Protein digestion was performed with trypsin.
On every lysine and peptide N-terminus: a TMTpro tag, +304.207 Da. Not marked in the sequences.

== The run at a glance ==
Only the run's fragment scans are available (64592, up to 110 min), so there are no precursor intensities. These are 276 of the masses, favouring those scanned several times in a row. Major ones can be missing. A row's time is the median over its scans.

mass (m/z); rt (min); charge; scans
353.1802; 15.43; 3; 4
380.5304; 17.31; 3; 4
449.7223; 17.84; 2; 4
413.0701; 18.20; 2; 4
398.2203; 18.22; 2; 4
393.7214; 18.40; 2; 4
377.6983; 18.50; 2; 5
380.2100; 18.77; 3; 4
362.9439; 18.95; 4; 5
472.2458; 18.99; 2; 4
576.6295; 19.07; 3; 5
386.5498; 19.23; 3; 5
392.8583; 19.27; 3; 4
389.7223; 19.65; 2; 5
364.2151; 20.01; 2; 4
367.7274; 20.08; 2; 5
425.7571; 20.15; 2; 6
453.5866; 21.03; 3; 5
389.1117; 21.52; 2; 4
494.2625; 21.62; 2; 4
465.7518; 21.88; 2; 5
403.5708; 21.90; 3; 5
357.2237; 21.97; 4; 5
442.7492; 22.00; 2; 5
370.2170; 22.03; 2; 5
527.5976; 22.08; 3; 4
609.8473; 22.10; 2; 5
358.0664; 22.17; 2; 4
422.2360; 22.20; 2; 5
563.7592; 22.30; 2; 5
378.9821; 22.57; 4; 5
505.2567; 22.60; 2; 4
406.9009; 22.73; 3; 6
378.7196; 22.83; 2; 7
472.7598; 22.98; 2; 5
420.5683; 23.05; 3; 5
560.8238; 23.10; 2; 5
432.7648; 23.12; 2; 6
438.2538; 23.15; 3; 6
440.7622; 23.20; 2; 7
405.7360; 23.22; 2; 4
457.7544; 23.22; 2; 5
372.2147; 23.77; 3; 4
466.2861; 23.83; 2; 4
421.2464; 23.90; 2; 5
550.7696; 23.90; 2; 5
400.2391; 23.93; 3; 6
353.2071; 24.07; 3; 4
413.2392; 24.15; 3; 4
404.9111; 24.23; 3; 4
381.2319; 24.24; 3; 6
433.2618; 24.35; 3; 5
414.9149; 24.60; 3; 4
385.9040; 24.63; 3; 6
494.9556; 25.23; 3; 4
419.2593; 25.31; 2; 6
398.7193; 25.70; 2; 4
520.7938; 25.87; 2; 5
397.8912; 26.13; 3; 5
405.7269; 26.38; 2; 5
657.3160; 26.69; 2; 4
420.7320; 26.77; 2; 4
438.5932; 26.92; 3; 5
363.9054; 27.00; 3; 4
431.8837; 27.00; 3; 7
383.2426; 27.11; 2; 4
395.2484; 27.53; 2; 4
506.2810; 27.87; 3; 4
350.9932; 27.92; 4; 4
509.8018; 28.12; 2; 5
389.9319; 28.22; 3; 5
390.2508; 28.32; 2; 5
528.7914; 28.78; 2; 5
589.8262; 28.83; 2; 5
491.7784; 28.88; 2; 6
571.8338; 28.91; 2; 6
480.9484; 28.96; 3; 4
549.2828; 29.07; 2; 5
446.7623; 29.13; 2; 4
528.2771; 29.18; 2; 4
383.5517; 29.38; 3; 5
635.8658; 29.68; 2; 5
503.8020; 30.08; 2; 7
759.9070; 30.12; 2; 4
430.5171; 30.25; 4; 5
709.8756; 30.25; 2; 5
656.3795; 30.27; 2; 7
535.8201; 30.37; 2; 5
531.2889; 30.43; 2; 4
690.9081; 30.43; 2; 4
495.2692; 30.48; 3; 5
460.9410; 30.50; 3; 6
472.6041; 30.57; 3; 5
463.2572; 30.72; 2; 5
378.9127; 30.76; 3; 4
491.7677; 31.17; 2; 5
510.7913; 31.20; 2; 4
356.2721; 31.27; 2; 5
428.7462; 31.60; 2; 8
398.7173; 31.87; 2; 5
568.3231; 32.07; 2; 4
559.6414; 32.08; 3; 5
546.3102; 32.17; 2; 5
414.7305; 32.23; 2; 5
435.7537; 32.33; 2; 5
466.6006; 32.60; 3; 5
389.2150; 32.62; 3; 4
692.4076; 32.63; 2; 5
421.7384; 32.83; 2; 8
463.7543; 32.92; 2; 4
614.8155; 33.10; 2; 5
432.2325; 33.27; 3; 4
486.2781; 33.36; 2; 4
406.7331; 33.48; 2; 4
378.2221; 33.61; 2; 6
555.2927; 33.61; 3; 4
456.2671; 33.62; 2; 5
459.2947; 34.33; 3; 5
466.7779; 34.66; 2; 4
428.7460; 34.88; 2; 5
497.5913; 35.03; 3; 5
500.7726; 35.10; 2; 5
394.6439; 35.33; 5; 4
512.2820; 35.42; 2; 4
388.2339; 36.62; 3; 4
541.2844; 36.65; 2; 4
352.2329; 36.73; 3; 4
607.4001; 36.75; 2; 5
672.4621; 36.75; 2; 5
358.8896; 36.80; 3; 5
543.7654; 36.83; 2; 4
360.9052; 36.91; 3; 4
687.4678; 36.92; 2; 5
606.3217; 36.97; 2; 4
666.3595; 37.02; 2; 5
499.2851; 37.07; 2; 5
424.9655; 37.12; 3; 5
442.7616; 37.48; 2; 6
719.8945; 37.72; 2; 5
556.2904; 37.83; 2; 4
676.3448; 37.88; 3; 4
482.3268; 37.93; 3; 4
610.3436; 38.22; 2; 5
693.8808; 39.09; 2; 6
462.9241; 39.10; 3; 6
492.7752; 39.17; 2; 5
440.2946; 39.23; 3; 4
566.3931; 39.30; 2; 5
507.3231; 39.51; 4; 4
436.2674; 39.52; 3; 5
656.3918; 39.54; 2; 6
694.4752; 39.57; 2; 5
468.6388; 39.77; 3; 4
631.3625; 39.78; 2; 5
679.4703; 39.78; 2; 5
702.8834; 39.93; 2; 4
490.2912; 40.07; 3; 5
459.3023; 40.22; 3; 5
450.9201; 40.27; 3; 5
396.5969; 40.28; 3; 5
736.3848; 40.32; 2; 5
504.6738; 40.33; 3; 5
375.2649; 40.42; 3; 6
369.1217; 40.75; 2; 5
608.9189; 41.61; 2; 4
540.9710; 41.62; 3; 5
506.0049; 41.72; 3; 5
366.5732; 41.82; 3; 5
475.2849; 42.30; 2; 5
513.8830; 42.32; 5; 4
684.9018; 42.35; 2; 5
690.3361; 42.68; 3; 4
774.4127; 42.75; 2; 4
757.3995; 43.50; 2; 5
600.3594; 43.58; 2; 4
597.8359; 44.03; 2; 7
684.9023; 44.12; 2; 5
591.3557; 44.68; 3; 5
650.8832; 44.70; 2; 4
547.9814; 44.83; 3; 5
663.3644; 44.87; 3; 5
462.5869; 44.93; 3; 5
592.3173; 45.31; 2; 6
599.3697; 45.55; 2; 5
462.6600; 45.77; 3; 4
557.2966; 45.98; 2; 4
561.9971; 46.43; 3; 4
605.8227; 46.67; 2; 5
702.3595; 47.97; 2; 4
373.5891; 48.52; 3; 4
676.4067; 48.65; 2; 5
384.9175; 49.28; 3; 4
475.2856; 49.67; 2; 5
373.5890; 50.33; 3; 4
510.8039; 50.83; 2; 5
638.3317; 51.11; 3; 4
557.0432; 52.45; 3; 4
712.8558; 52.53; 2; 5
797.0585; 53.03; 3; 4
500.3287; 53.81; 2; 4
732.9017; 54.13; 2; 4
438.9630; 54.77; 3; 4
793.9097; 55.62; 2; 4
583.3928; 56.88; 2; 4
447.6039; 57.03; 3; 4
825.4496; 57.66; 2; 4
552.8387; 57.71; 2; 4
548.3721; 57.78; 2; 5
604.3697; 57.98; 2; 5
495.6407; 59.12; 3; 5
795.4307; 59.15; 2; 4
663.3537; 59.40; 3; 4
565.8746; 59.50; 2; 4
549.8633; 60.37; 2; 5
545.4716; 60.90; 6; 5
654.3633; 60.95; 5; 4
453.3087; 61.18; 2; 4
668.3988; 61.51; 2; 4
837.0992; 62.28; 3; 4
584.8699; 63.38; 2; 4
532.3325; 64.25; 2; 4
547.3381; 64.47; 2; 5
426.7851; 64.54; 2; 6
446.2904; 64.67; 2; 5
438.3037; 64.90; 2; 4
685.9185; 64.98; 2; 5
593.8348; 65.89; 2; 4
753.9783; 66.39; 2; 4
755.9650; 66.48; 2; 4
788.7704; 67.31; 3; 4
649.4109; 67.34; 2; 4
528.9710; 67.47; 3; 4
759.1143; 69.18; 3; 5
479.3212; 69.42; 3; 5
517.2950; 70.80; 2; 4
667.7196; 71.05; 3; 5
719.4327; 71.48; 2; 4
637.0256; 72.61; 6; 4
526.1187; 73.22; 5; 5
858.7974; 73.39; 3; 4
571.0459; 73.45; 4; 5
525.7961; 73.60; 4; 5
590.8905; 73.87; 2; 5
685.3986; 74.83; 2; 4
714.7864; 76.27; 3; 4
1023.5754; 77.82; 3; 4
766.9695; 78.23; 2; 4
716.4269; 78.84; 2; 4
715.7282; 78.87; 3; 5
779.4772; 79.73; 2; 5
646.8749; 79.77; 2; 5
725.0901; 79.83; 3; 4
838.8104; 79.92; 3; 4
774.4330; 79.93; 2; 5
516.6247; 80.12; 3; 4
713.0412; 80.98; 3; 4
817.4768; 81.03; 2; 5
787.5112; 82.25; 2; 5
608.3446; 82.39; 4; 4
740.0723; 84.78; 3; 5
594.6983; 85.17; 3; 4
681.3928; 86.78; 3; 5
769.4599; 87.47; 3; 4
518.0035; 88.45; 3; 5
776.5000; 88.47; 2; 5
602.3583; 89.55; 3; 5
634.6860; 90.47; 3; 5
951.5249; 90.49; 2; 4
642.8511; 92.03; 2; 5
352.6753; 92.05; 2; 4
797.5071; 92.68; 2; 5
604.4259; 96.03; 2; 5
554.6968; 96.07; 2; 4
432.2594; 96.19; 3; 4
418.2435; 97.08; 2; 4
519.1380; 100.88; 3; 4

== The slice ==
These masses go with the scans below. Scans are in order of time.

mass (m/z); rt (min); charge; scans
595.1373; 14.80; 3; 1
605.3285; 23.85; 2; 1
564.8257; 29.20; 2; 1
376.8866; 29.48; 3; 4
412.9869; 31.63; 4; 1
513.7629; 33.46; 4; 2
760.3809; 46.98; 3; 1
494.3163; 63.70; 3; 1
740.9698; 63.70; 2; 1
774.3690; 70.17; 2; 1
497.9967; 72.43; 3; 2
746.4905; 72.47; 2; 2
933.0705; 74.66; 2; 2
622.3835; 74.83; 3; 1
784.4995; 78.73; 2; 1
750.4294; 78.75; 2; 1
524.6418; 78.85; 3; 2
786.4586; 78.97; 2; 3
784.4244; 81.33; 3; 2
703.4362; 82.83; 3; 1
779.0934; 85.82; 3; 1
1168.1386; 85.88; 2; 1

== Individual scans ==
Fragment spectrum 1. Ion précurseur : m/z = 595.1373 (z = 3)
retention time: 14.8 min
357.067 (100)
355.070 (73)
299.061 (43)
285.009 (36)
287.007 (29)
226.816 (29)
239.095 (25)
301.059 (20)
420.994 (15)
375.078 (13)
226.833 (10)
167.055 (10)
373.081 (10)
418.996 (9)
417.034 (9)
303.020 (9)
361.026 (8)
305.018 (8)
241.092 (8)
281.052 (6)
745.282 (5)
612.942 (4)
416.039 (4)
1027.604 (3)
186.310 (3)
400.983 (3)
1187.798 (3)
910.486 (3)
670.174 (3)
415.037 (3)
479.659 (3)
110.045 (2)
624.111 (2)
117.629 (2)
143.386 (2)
Peak identities: nothing assigned
Possible sequences: not identified

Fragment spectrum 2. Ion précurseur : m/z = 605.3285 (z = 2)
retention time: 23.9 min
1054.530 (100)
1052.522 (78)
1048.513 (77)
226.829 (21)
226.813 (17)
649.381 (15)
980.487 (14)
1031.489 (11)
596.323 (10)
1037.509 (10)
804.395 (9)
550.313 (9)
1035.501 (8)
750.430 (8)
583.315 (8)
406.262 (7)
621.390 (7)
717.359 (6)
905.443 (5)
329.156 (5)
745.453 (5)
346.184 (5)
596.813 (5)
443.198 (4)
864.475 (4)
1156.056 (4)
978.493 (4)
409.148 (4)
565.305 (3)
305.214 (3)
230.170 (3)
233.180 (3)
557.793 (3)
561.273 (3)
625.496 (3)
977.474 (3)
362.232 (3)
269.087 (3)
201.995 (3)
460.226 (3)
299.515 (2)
Peak identities:
y3: 346.184
y4: 460.226
y5: 561.273
y7: 717.359
y8: 804.395
b1: 406.262
b3: 550.313
b4: 649.381
b5: 750.430
b6: 864.475
y3-NH3: 329.156
y4-NH3: 443.198
a4: 621.390
precursor-H2O^2: 596.323
precursor-NH3^2: 596.813
tag ion: 305.214
Possible sequences:
#1 TSGVTNNGR - near certain, 99%

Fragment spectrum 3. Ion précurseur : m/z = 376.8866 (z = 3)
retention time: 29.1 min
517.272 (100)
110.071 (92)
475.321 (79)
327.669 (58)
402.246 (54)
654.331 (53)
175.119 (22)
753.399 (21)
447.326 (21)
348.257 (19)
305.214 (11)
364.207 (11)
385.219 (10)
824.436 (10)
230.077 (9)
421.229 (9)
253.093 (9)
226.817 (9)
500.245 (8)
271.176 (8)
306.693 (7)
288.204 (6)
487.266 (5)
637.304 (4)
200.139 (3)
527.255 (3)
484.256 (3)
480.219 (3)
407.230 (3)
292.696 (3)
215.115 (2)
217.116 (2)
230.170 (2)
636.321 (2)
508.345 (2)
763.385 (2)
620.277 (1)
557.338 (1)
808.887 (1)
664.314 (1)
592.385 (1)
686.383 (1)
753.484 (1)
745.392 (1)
Peak identities:
y1: 175.119
y2: 288.204
y3: 402.246
y4: 517.272
y5: 654.331
y5^2: 327.669
y6: 753.399
b2: 475.321
b3^2: 306.693
b4^2: 364.207
b5^2: 421.229
y2-NH3: 271.176
y3-NH3: 385.219
y4-NH3: 500.245
y5-H2O: 636.321
y5-NH3: 637.304
a1: 348.257
a2: 447.326
internal DN: 230.077
internal HD: 253.093
internal HDNL: 480.219
Imm-H: 110.071
tag ion: 305.214
Possible sequences:
#1 AVHDNLR - near certain, 99%

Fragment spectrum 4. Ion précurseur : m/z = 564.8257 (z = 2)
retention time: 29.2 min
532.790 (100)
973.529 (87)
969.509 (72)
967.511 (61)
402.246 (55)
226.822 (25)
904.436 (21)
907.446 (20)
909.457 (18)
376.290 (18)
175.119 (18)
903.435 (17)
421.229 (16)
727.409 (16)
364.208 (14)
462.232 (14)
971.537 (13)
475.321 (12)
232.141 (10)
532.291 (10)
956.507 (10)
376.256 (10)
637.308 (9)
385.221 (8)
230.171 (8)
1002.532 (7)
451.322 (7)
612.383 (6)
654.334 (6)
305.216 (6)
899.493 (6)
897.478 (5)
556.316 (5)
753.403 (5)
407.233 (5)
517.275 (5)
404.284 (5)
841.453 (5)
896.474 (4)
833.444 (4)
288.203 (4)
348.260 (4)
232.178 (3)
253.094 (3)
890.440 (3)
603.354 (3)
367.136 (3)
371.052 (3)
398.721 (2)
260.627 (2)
The same neutral mass as scan 3, at another charge and at about the same time. The peaks in common include that scan's b4^2, b5^2, y1, y2, y3, y4, y5 and y6.
Peak identities:
y1: 175.119
y2: 288.203
y3: 402.246
y4: 517.275
y5: 654.334
y6: 753.403
b1: 376.256
b2: 475.321
b3: 612.383
b4: 727.409
b4^2: 364.208
b5: 841.453
b5^2: 421.229
y3-NH3: 385.221
y5-NH3: 637.308
a1: 348.260
precursor-NH3^2: 556.316
internal HDN: 367.136
tag ion: 305.216
Possible sequences:
#1 AVHDNLR - near certain, 99%

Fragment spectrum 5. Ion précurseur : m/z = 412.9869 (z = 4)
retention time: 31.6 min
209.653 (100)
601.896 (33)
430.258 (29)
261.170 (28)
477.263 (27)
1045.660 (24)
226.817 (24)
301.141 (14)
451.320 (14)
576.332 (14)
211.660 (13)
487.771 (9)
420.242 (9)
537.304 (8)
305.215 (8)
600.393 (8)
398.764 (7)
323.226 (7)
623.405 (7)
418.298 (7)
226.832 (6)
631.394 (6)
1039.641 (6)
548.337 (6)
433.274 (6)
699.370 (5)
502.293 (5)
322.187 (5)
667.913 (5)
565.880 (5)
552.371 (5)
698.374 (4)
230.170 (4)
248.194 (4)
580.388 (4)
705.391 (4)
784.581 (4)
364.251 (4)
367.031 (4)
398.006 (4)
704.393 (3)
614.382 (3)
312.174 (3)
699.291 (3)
Peak identities:
y1: 451.320
y4^2: 430.258
y5^2: 487.771
y6^2: 537.304
b1: 420.242
b2: 477.263
b3: 576.332
a3: 548.337
tag ion: 305.215
Possible sequences:
#1 DGVVDHRDK - near certain, 99%

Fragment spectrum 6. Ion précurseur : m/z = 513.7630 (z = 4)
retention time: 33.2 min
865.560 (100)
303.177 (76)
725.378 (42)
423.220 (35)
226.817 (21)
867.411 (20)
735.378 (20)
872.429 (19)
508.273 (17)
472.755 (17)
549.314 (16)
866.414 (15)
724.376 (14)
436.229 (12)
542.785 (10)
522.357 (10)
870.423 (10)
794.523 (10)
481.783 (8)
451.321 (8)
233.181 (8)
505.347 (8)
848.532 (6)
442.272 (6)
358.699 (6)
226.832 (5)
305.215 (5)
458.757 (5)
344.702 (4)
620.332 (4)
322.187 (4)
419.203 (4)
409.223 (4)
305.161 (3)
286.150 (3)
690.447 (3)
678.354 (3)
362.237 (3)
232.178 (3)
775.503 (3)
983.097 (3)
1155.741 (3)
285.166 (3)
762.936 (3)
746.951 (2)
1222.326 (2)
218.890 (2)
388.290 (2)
Peak identities:
y2: 322.187
y3: 436.229
y4: 549.314
y5: 678.354
y6: 735.378
b1: 442.272
b3^2: 358.699
b4^2: 423.220
b5^2: 472.755
b6^2: 508.273
y2-NH3: 305.161
y3-NH3: 419.203
b7-H2O^2: 542.785
tag ion: 305.215
Possible sequences:
#1 HHHEVASSQGEINFR - near certain, 99%

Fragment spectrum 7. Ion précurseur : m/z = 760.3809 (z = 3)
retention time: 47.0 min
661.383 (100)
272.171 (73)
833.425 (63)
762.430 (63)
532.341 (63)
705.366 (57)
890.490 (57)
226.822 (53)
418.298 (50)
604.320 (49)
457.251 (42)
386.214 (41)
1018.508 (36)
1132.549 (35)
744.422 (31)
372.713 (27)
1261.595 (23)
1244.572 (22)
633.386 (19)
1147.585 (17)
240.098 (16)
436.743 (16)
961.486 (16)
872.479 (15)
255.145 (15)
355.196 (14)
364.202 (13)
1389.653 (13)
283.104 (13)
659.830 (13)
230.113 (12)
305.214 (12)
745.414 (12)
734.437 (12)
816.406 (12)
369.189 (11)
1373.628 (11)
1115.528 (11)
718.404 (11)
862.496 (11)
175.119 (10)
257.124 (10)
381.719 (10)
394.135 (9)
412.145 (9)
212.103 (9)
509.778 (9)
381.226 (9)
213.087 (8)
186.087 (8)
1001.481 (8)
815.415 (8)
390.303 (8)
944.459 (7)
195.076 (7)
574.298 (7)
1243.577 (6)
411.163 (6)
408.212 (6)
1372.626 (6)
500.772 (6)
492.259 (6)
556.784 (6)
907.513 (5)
Peak identities:
y1: 175.119
y2: 272.171
y3: 386.214
y4: 457.251
y5: 604.320
y6: 705.366
y7: 833.425
y8: 961.486
y9: 1018.508
y10: 1132.549
y11: 1261.595
y12: 1389.653
b1: 418.298
b2: 532.341
b3: 661.383
b4: 762.430
b5: 890.490
b7: 1147.585
y2-NH3: 255.145
y3-NH3: 369.189
y7-H2O: 815.415
y7-NH3: 816.406
y7-H2O^2: 408.212
y8-NH3: 944.459
y9-NH3: 1001.481
y10-NH3: 1115.528
y11-H2O: 1243.577
y11-NH3: 1244.572
y12-NH3: 1372.626
b4-H2O: 744.422
b5-H2O: 872.479
a1: 390.303
a3: 633.386
a4: 734.437
a5: 862.496
internal GQ: 186.087
internal NP: 212.103
internal TQ: 230.113
internal QQ: 257.124
tag ion: 305.214
Possible sequences:
#1 LNETQQENGQQTFANPR - near certain, 99%

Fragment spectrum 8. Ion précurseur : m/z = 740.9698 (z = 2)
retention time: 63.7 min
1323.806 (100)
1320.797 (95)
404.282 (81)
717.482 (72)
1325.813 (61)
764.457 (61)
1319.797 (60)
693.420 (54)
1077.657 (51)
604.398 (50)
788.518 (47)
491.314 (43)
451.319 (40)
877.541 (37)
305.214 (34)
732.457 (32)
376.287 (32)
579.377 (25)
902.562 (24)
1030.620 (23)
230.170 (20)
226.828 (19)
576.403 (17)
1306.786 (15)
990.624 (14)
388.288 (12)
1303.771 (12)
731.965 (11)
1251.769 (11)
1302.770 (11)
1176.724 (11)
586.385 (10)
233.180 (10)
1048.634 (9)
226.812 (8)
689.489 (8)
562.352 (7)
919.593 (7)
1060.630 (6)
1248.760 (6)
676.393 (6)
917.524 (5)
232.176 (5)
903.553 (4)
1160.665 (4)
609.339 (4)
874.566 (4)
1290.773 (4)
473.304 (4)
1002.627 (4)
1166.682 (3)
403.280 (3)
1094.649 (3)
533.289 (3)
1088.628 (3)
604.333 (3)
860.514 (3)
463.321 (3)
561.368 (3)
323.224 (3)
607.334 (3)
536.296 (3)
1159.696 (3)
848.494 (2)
Peak identities:
y1: 451.319
y2: 579.377
y3: 693.420
y4: 764.457
y5: 877.541
y6: 990.624
y7: 1077.657
b1: 404.282
b2: 491.314
b3: 604.398
b4: 717.482
b5: 788.518
b6: 902.562
b7: 1030.620
y2-H2O: 561.368
y2-NH3: 562.352
y3-NH3: 676.393
y5-NH3: 860.514
y7-NH3: 1060.630
b2-H2O: 473.304
b3-H2O: 586.385
a1: 376.287
a2: 463.321
a3: 576.403
a4: 689.489
a6: 874.566
a7: 1002.627
precursor-H2O^2: 731.965
precursor-NH3^2: 732.457
tag ion: 305.214
Possible sequences:
#1 VSLLANQK - near certain, 99%

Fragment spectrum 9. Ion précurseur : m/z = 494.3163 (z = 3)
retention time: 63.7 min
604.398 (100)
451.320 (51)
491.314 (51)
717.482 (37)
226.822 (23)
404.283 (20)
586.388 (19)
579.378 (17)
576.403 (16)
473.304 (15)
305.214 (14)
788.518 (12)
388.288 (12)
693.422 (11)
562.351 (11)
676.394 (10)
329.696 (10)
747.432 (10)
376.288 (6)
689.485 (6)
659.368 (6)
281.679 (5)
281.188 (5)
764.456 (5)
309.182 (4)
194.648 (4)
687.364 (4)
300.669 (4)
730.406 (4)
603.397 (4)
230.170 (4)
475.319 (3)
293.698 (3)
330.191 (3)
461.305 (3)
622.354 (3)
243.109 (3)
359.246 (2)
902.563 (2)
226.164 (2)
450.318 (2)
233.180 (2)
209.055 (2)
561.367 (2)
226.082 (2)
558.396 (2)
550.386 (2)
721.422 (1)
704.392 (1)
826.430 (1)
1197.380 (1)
The same neutral mass as scan 8, at another charge and at about the same time. Shared peaks include scan 8's b3, b4, b5, b6, y1, y2, y3 and y4.
Peak identities:
y1: 451.320
y1^2: 226.164
y2: 579.378
y3: 693.422
y4: 764.456
b1: 404.283
b2: 491.314
b3: 604.398
b4: 717.482
b5: 788.518
b6: 902.563
y2-H2O: 561.367
y2-NH3: 562.351
y2-NH3^2: 281.679
y3-NH3: 676.394
y4-NH3: 747.432
b2-H2O: 473.304
b3-H2O: 586.388
a1: 376.288
a3: 576.403
a4: 689.485
internal NQ: 243.109
tag ion: 305.214
Possible sequences:
#1 VSLLANQK - near certain, 99%

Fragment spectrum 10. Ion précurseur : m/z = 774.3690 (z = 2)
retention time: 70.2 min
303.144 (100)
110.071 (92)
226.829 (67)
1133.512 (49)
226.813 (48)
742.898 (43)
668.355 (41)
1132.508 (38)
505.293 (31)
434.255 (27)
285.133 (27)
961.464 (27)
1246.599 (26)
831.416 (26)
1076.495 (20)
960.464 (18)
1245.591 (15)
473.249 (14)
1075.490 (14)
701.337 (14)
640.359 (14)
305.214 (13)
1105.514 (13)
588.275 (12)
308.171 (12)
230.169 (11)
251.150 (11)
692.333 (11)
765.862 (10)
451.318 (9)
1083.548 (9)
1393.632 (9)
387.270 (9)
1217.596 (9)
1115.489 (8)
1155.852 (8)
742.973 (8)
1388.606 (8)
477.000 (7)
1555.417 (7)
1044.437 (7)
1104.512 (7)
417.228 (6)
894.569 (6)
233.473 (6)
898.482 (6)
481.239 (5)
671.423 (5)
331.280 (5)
Peak identities:
y2: 303.144
y4: 473.249
y5: 588.275
b1: 434.255
b2: 505.293
b3: 668.355
b4: 831.416
b5: 960.464
b6: 1075.490
b7: 1132.508
b8: 1245.591
y2-H2O: 285.133
b7-NH3: 1115.489
a3: 640.359
a7: 1104.512
a8: 1217.596
precursor-NH3^2: 765.862
internal IH: 251.150
internal GIH: 308.171
Imm-H: 110.071
tag ion: 305.214
b7 isotope: 1133.512
Possible sequences:
#1 EAYYEN[Deamidated]GIHF - near certain, 99%

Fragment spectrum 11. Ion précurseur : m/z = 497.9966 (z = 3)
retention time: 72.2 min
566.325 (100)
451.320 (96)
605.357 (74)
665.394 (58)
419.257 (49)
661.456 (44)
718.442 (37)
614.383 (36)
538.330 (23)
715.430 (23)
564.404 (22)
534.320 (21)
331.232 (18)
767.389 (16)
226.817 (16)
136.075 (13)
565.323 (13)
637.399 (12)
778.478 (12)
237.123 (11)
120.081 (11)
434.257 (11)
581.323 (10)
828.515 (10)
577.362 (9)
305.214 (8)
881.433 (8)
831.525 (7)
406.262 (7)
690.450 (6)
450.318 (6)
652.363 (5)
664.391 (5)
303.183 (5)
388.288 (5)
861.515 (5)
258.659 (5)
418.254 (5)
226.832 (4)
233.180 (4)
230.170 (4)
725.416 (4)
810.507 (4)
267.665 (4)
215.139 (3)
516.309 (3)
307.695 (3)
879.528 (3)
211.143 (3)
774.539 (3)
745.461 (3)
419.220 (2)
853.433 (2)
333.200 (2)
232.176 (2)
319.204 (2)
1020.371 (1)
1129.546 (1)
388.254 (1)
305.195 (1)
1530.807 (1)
Peak identities:
y1: 451.320
y2: 564.404
y3: 661.456
y3^2: 331.232
y4: 774.539
b1: 406.262
b2: 534.320
b3: 605.357
b4: 718.442
b5: 831.525
b2-H2O: 516.309
a3: 577.362
a4: 690.450
tag ion: 305.214
Possible sequences:
#1 TQAILPLK - near certain, 99%
Probably mixed in: NFVLTYK (3+), giving b2 566.325, y2 614.383, b3 665.394, y3 715.430, b4 778.478, y4 828.515, b5 879.528

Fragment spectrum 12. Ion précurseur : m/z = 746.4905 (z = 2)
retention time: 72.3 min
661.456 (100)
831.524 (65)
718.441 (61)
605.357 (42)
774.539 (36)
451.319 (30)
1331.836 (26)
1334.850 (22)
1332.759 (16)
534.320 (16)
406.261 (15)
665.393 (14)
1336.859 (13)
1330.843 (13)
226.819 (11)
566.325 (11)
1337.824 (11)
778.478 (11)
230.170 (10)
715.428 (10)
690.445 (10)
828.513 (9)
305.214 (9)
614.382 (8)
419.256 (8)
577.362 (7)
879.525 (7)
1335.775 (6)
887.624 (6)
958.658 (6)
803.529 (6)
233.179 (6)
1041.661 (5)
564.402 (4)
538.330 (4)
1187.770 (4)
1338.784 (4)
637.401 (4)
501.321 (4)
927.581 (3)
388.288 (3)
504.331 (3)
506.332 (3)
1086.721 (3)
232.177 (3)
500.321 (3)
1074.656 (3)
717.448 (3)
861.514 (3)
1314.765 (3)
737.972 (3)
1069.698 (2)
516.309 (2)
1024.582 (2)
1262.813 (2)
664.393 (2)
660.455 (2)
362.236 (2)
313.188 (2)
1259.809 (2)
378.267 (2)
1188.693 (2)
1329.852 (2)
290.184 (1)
The same neutral mass as scan 11, in a different charge state and at about the same time. The peaks in common include that scan's b2, b3, b4, b5, y1, y2, y3 and y4.
Peak identities:
y1: 451.319
y2: 564.402
y3: 661.456
y4: 774.539
y5: 887.624
y6: 958.658
y7: 1086.721
b1: 406.261
b2: 534.320
b3: 605.357
b4: 718.441
b5: 831.524
b7: 1041.661
y7-NH3: 1069.698
b2-H2O: 516.309
a1: 378.267
a3: 577.362
a4: 690.445
a5: 803.529
precursor-NH3^2: 737.972
internal QAI: 313.188
tag ion: 305.214
Possible sequences:
#1 TQAILPLK - near certain, 99%
Probably mixed in: NFVLTYK (2+), giving b2 566.325, y2 614.382, b3 665.393, y3 715.428, b4 778.478, y4 828.513, b5 879.525, y5 927.581, y6 1074.656

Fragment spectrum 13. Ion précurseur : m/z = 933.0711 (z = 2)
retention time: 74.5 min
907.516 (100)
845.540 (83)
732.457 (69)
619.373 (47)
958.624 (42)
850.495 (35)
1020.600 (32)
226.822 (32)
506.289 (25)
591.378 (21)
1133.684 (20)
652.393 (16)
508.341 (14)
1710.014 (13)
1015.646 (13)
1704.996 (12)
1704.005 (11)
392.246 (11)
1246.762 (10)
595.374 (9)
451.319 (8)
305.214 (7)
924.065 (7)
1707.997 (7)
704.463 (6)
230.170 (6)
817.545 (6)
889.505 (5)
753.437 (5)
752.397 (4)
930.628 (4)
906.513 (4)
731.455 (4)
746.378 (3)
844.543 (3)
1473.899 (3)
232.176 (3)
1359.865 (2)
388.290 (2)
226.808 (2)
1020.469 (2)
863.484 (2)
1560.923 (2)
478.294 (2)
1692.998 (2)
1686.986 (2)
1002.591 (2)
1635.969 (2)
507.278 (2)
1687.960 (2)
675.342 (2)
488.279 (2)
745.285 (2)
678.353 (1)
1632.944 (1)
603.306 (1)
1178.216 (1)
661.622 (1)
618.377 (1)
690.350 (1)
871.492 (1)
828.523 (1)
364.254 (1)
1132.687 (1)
Peak identities:
y1: 451.319
y2: 508.341
y3: 595.374
y4: 652.393
y5: 753.437
y6: 850.495
y7: 907.516
y8: 1020.600
y9: 1133.684
y10: 1246.762
y12: 1473.899
b1: 392.246
b2: 506.289
b3: 619.373
b4: 732.457
b5: 845.540
b6: 958.624
b7: 1015.646
y7-H2O: 889.505
y8-H2O: 1002.591
b2-H2O: 488.279
a1: 364.254
a2: 478.294
a3: 591.378
a4: 704.463
a5: 817.545
a6: 930.628
precursor-H2O^2: 924.065
tag ion: 305.214
Possible sequences:
#1 SNILLIGPTGSGK - near certain, 99%

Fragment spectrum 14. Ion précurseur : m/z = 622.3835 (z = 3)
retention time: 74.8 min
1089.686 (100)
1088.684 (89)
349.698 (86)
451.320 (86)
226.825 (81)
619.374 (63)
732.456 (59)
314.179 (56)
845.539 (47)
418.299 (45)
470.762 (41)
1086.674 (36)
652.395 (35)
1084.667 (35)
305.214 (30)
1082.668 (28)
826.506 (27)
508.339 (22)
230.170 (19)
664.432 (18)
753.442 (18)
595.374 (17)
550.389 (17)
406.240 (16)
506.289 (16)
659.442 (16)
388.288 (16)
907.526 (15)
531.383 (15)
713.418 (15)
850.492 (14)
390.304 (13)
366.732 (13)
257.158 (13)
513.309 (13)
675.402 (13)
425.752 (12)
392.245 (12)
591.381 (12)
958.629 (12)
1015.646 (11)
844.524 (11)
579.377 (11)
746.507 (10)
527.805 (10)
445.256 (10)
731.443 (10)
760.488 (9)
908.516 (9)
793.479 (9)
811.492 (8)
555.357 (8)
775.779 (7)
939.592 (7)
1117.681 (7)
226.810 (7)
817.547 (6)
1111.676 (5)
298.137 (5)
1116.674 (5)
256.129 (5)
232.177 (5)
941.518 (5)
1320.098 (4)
Same neutral mass as scan 13, at another charge and at about the same time. Recurring here: that scan's b7, y1, y2, y3, y4, y5, y6 and y7.
Peak identities:
y1: 451.320
y2: 508.339
y3: 595.374
y4: 652.395
y5: 753.442
y6: 850.492
y6^2: 425.752
y7: 907.526
b1: 392.245
b2: 506.289
b3: 619.374
b4: 732.456
b5: 845.539
b6: 958.629
b7: 1015.646
y7-H2O^2: 445.256
a3: 591.381
a5: 817.547
internal GPT: 256.129
tag ion: 305.214
Possible sequences:
#1 SNILLIGPTGSGK - near certain, 99%

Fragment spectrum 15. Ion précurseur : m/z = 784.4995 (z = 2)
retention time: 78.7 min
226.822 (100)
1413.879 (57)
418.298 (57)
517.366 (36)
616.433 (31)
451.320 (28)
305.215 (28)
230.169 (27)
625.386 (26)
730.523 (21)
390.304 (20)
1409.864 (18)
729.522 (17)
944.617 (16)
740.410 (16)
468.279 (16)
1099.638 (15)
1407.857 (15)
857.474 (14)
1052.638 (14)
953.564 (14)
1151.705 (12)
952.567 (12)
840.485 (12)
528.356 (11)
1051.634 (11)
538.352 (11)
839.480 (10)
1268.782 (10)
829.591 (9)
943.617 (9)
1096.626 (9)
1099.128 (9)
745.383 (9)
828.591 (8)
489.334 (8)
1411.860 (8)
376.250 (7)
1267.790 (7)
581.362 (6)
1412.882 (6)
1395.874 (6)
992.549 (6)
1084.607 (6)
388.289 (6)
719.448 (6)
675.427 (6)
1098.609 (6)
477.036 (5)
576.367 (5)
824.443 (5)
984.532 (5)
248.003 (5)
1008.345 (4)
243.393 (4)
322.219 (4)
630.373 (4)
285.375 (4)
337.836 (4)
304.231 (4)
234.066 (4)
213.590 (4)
Peak identities:
y1: 451.320
y2: 538.352
y3: 625.386
y4: 740.410
y5: 839.480
y6: 952.567
y7: 1051.634
b1: 418.298
b2: 517.366
b3: 616.433
b4: 729.522
b5: 828.591
b6: 943.617
y6-NH3^2: 468.279
a1: 390.304
tag ion: 305.215
y6 isotope: 953.564
y7 isotope: 1052.638
Possible sequences:
#1 LVVLVDSSK - near certain, 99%

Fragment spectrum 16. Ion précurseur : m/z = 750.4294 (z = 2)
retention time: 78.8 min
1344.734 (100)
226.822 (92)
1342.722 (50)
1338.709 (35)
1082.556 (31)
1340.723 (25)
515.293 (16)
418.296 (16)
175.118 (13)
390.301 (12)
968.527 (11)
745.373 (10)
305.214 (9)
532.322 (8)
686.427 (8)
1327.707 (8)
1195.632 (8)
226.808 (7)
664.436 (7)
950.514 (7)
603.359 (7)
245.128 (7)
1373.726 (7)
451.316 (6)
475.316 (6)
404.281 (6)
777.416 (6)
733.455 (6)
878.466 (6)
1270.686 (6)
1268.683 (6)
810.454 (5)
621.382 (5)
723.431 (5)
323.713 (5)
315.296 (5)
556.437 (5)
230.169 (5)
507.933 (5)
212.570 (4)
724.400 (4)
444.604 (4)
Peak identities:
y1: 175.118
y4: 532.322
y5: 603.359
y7: 777.416
y8: 878.466
y10: 1082.556
b1: 418.296
b2: 475.316
b4: 723.431
b5: 810.454
b7: 968.527
y4-NH3: 515.293
b7-H2O: 950.514
a1: 390.301
tag ion: 305.214
Possible sequences:
#1 IGFTSSAPFIR - near certain, 99%

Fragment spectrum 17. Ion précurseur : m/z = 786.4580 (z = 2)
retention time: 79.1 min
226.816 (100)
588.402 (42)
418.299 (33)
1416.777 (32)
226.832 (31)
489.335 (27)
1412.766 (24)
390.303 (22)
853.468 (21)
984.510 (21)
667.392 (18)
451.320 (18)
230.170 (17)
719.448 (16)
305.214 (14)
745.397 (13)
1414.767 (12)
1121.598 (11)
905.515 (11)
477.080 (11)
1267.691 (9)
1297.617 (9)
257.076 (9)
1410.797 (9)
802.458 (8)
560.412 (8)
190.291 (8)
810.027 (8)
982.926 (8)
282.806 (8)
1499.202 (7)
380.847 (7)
Peak identities:
y1: 451.320
y3: 667.392
y4: 853.468
y5: 984.510
b1: 418.299
b2: 489.335
b3: 588.402
b4: 719.448
b5: 905.515
b7: 1121.598
a1: 390.303
a3: 560.412
tag ion: 305.214
Possible sequences:
#1 IAVMWSEK - near certain, 99%

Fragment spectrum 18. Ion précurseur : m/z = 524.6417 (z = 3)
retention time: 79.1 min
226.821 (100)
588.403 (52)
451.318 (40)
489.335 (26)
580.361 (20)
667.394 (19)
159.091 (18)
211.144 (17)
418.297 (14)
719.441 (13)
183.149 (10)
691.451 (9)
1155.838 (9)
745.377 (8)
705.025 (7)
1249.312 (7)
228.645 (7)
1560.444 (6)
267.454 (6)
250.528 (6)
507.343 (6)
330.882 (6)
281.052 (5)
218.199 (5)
Same neutral mass as scan 17, in a different charge state and at about the same time. Recurring here: that scan's b1, b2, b3, b4, y1 and y3.
Peak identities:
y1: 451.318
y2: 580.361
y3: 667.394
b1: 418.297
b2: 489.335
b3: 588.403
b4: 719.441
a4: 691.451
Imm-W: 159.091
Possible sequences:
#1 IAVMWSEK - near certain, 99%

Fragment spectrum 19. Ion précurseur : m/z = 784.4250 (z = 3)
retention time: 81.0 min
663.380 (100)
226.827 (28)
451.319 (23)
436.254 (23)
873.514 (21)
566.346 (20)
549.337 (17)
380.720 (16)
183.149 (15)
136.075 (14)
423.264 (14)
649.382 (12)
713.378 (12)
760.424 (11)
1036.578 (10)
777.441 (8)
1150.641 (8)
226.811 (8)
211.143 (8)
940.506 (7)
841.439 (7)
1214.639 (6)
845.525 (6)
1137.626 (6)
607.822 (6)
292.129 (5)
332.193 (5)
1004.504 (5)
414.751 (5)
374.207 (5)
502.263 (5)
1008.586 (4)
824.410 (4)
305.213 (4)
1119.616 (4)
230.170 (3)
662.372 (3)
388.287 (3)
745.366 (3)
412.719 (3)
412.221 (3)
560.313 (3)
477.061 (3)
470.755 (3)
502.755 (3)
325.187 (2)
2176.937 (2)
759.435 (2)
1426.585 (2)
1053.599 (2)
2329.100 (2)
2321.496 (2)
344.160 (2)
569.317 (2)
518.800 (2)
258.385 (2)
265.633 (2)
Peak identities:
y1: 451.319
y2: 566.346
y3: 713.378
y4: 841.439
y5: 1004.504
y5^2: 502.755
y7: 1214.639
y7^2: 607.822
b1: 436.254
b2: 549.337
b3: 663.380
b5: 873.514
b6: 1036.578
b7: 1137.626
y3-CH4SO: 649.382
y4-CH4SO: 777.441
y4-NH3: 824.410
y4-H2O^2: 412.221
y5-CH4SO: 940.506
y5-CH4SO^2: 470.755
y7-CH4SO: 1150.641
b7-H2O: 1119.616
a5: 845.525
a6: 1008.586
internal PI-CO: 183.149
internal PI: 211.143
internal YQ: 292.129
internal INP: 325.187
internal PIY: 374.207
internal PIYQ: 502.263
Imm-Y: 136.075
tag ion: 305.213
y4-H2O^2 isotope: 412.719
Possible sequences:
#1 MINPIYTPIYQM[Oxidation]DK - near certain, 99%

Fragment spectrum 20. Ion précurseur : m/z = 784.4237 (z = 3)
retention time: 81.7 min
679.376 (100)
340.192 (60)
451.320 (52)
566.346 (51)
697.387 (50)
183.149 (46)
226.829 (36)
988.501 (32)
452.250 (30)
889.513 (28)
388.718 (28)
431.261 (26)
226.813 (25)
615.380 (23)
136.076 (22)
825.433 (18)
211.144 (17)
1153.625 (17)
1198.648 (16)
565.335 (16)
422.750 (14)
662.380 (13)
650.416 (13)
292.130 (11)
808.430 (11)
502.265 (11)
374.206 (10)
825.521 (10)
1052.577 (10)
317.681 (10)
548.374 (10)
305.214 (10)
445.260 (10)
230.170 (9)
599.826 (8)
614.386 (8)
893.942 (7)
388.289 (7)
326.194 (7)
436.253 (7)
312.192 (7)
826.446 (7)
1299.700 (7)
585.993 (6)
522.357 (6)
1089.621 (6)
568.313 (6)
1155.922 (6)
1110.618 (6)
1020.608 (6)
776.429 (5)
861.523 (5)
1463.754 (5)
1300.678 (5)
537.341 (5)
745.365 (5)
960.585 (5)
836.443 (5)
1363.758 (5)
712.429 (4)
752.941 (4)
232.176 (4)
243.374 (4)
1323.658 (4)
Peak identities:
y1: 451.320
y2: 566.346
y3: 697.387
y5: 988.501
y7: 1198.648
y7^2: 599.826
y8: 1299.700
b1: 452.250
b2: 565.335
b3: 679.376
b4: 776.429
b5: 889.513
b6: 1052.577
b7: 1153.625
b9: 1363.758
y3-H2O^2: 340.192
b3-CH4SO: 615.380
b4-CH4SO: 712.429
b5-CH4SO: 825.521
b7-CH4SO: 1089.621
a2: 537.341
a5: 861.523
internal PI-CO: 183.149
internal PI: 211.144
internal YQ: 292.130
internal TPI: 312.192
internal PIY: 374.206
internal PIYQ: 502.265
Imm-Y: 136.076
tag ion: 305.214
Possible sequences:
#1 M[Oxidation]INPIYTPIYQMDK - near certain, 99%

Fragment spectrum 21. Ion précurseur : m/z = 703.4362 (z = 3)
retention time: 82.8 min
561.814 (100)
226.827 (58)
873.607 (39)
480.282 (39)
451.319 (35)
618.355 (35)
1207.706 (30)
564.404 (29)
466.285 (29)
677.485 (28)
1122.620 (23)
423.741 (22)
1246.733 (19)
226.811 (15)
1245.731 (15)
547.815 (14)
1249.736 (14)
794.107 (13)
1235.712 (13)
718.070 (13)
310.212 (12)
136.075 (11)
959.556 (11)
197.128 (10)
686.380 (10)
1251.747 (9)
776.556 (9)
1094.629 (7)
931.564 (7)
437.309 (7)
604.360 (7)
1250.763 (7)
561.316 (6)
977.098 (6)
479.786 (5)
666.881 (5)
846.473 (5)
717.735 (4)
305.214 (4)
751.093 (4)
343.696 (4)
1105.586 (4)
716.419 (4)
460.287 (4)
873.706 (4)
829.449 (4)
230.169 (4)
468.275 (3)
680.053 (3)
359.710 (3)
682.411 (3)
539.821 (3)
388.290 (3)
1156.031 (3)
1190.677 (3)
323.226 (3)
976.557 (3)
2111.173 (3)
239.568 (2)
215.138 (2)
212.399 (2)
Peak identities:
y1: 451.319
y2: 564.404
y3: 677.485
y4: 776.556
y5: 873.607
y5^2: 437.309
b4^2: 359.710
b5: 846.473
b5^2: 423.741
b6: 959.556
b6^2: 480.282
b7: 1122.620
b7^2: 561.814
b8: 1235.712
b8^2: 618.355
b9^2: 666.881
b10^2: 716.419
b5-NH3: 829.449
b7-NH3: 1105.586
a6: 931.564
a7: 1094.629
a8: 1207.706
internal PV: 197.128
internal IPV: 310.212
Imm-Y: 136.075
tag ion: 305.214
Possible sequences:
#1 RGAEQIYIPVLIK - very likely, 90%

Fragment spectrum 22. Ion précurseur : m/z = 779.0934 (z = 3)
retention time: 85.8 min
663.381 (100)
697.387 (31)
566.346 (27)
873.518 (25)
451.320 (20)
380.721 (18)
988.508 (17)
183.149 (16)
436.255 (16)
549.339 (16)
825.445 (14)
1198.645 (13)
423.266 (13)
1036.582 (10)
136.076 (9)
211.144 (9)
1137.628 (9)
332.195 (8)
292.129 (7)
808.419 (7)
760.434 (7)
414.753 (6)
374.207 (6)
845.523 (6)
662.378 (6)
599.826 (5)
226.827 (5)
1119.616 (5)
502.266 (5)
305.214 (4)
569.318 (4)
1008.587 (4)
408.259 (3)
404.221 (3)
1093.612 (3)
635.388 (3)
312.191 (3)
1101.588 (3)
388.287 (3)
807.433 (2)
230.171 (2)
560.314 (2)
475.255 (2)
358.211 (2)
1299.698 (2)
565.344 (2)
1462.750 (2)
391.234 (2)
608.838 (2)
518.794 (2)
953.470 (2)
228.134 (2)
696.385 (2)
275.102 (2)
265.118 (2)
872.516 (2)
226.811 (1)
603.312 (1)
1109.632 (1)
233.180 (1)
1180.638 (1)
Against scan 20, this peptide measures about 15.99 Da lighter. The peaks in common include scan 20's y1, y2, y3, y5, y7, y7^2 and y8. Moved by the same mass: that scan's b1 to 436.255, b2 to 549.339, b3 to 663.381, b4 to 760.434, b5 to 873.518.
Peak identities:
y1: 451.320
y2: 566.346
y3: 697.387
y4: 825.445
y5: 988.508
y6: 1101.588
y7: 1198.645
y7^2: 599.826
y8: 1299.698
y9: 1462.750
b1: 436.255
b2: 549.339
b3: 663.381
b4: 760.434
b5: 873.518
b6: 1036.582
b7: 1137.628
y4-H2O: 807.433
y4-NH3: 808.419
y4-H2O^2: 404.221
y7-H2O: 1180.638
b7-H2O: 1119.616
a1: 408.259
a3: 635.388
a5: 845.523
a6: 1008.587
a7: 1109.632
internal PI-CO: 183.149
internal PI: 211.144
internal IN: 228.134
internal YT: 265.118
internal YQ: 292.129
internal TPI: 312.191
internal PIY: 374.207
internal PIYT: 475.255
internal PIYQ: 502.266
Imm-Y: 136.076
tag ion: 305.214
Possible sequences:
#1 MINPIYTPIYQMDK - near certain, 99%

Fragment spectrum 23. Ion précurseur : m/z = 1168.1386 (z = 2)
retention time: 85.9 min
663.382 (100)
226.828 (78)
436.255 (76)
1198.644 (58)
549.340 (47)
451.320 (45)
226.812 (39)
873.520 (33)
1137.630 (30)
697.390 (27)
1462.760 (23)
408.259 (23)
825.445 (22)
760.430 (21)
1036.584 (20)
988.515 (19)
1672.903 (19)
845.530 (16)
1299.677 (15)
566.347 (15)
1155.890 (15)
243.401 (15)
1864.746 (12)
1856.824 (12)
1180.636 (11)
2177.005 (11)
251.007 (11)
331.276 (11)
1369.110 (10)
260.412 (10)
Same neutral mass as scan 22, at another charge and at about the same time. Recurring here: scan 22's b7, y1, y2, y3, y4, y5, y7 and y9.
Peak identities:
y1: 451.320
y2: 566.347
y3: 697.390
y4: 825.445
y5: 988.515
y7: 1198.644
y9: 1462.760
y11: 1672.903
b1: 436.255
b2: 549.340
b3: 663.382
b4: 760.430
b5: 873.520
b6: 1036.584
b7: 1137.630
y7-H2O: 1180.636
a1: 408.259
Possible sequences:
#1 MINPIYTPIYQMDK - near certain, 99%

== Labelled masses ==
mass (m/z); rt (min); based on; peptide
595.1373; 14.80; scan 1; unassigned
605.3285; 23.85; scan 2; TSGVTNNGR
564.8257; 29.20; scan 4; AVHDNLR
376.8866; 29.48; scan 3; AVHDNLR
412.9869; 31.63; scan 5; DGVVDHRDK
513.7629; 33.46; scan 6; HHHEVASSQGEINFR
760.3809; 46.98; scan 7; LNETQQENGQQTFANPR
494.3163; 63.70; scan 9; VSLLANQK
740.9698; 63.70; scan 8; VSLLANQK
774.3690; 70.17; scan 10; EAYYEN[Deamidated]GIHF
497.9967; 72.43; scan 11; TQAILPLK
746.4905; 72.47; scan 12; TQAILPLK
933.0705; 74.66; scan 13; SNILLIGPTGSGK
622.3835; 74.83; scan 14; SNILLIGPTGSGK
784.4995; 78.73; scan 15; LVVLVDSSK
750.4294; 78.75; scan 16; IGFTSSAPFIR
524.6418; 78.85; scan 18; IAVMWSEK
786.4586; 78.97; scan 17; IAVMWSEK
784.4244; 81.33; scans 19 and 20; M[Oxidation]INPIYTPIYQMDK
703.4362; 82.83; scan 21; RGAEQIYIPVLIK
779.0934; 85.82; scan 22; MINPIYTPIYQMDK
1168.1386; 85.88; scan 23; MINPIYTPIYQMDK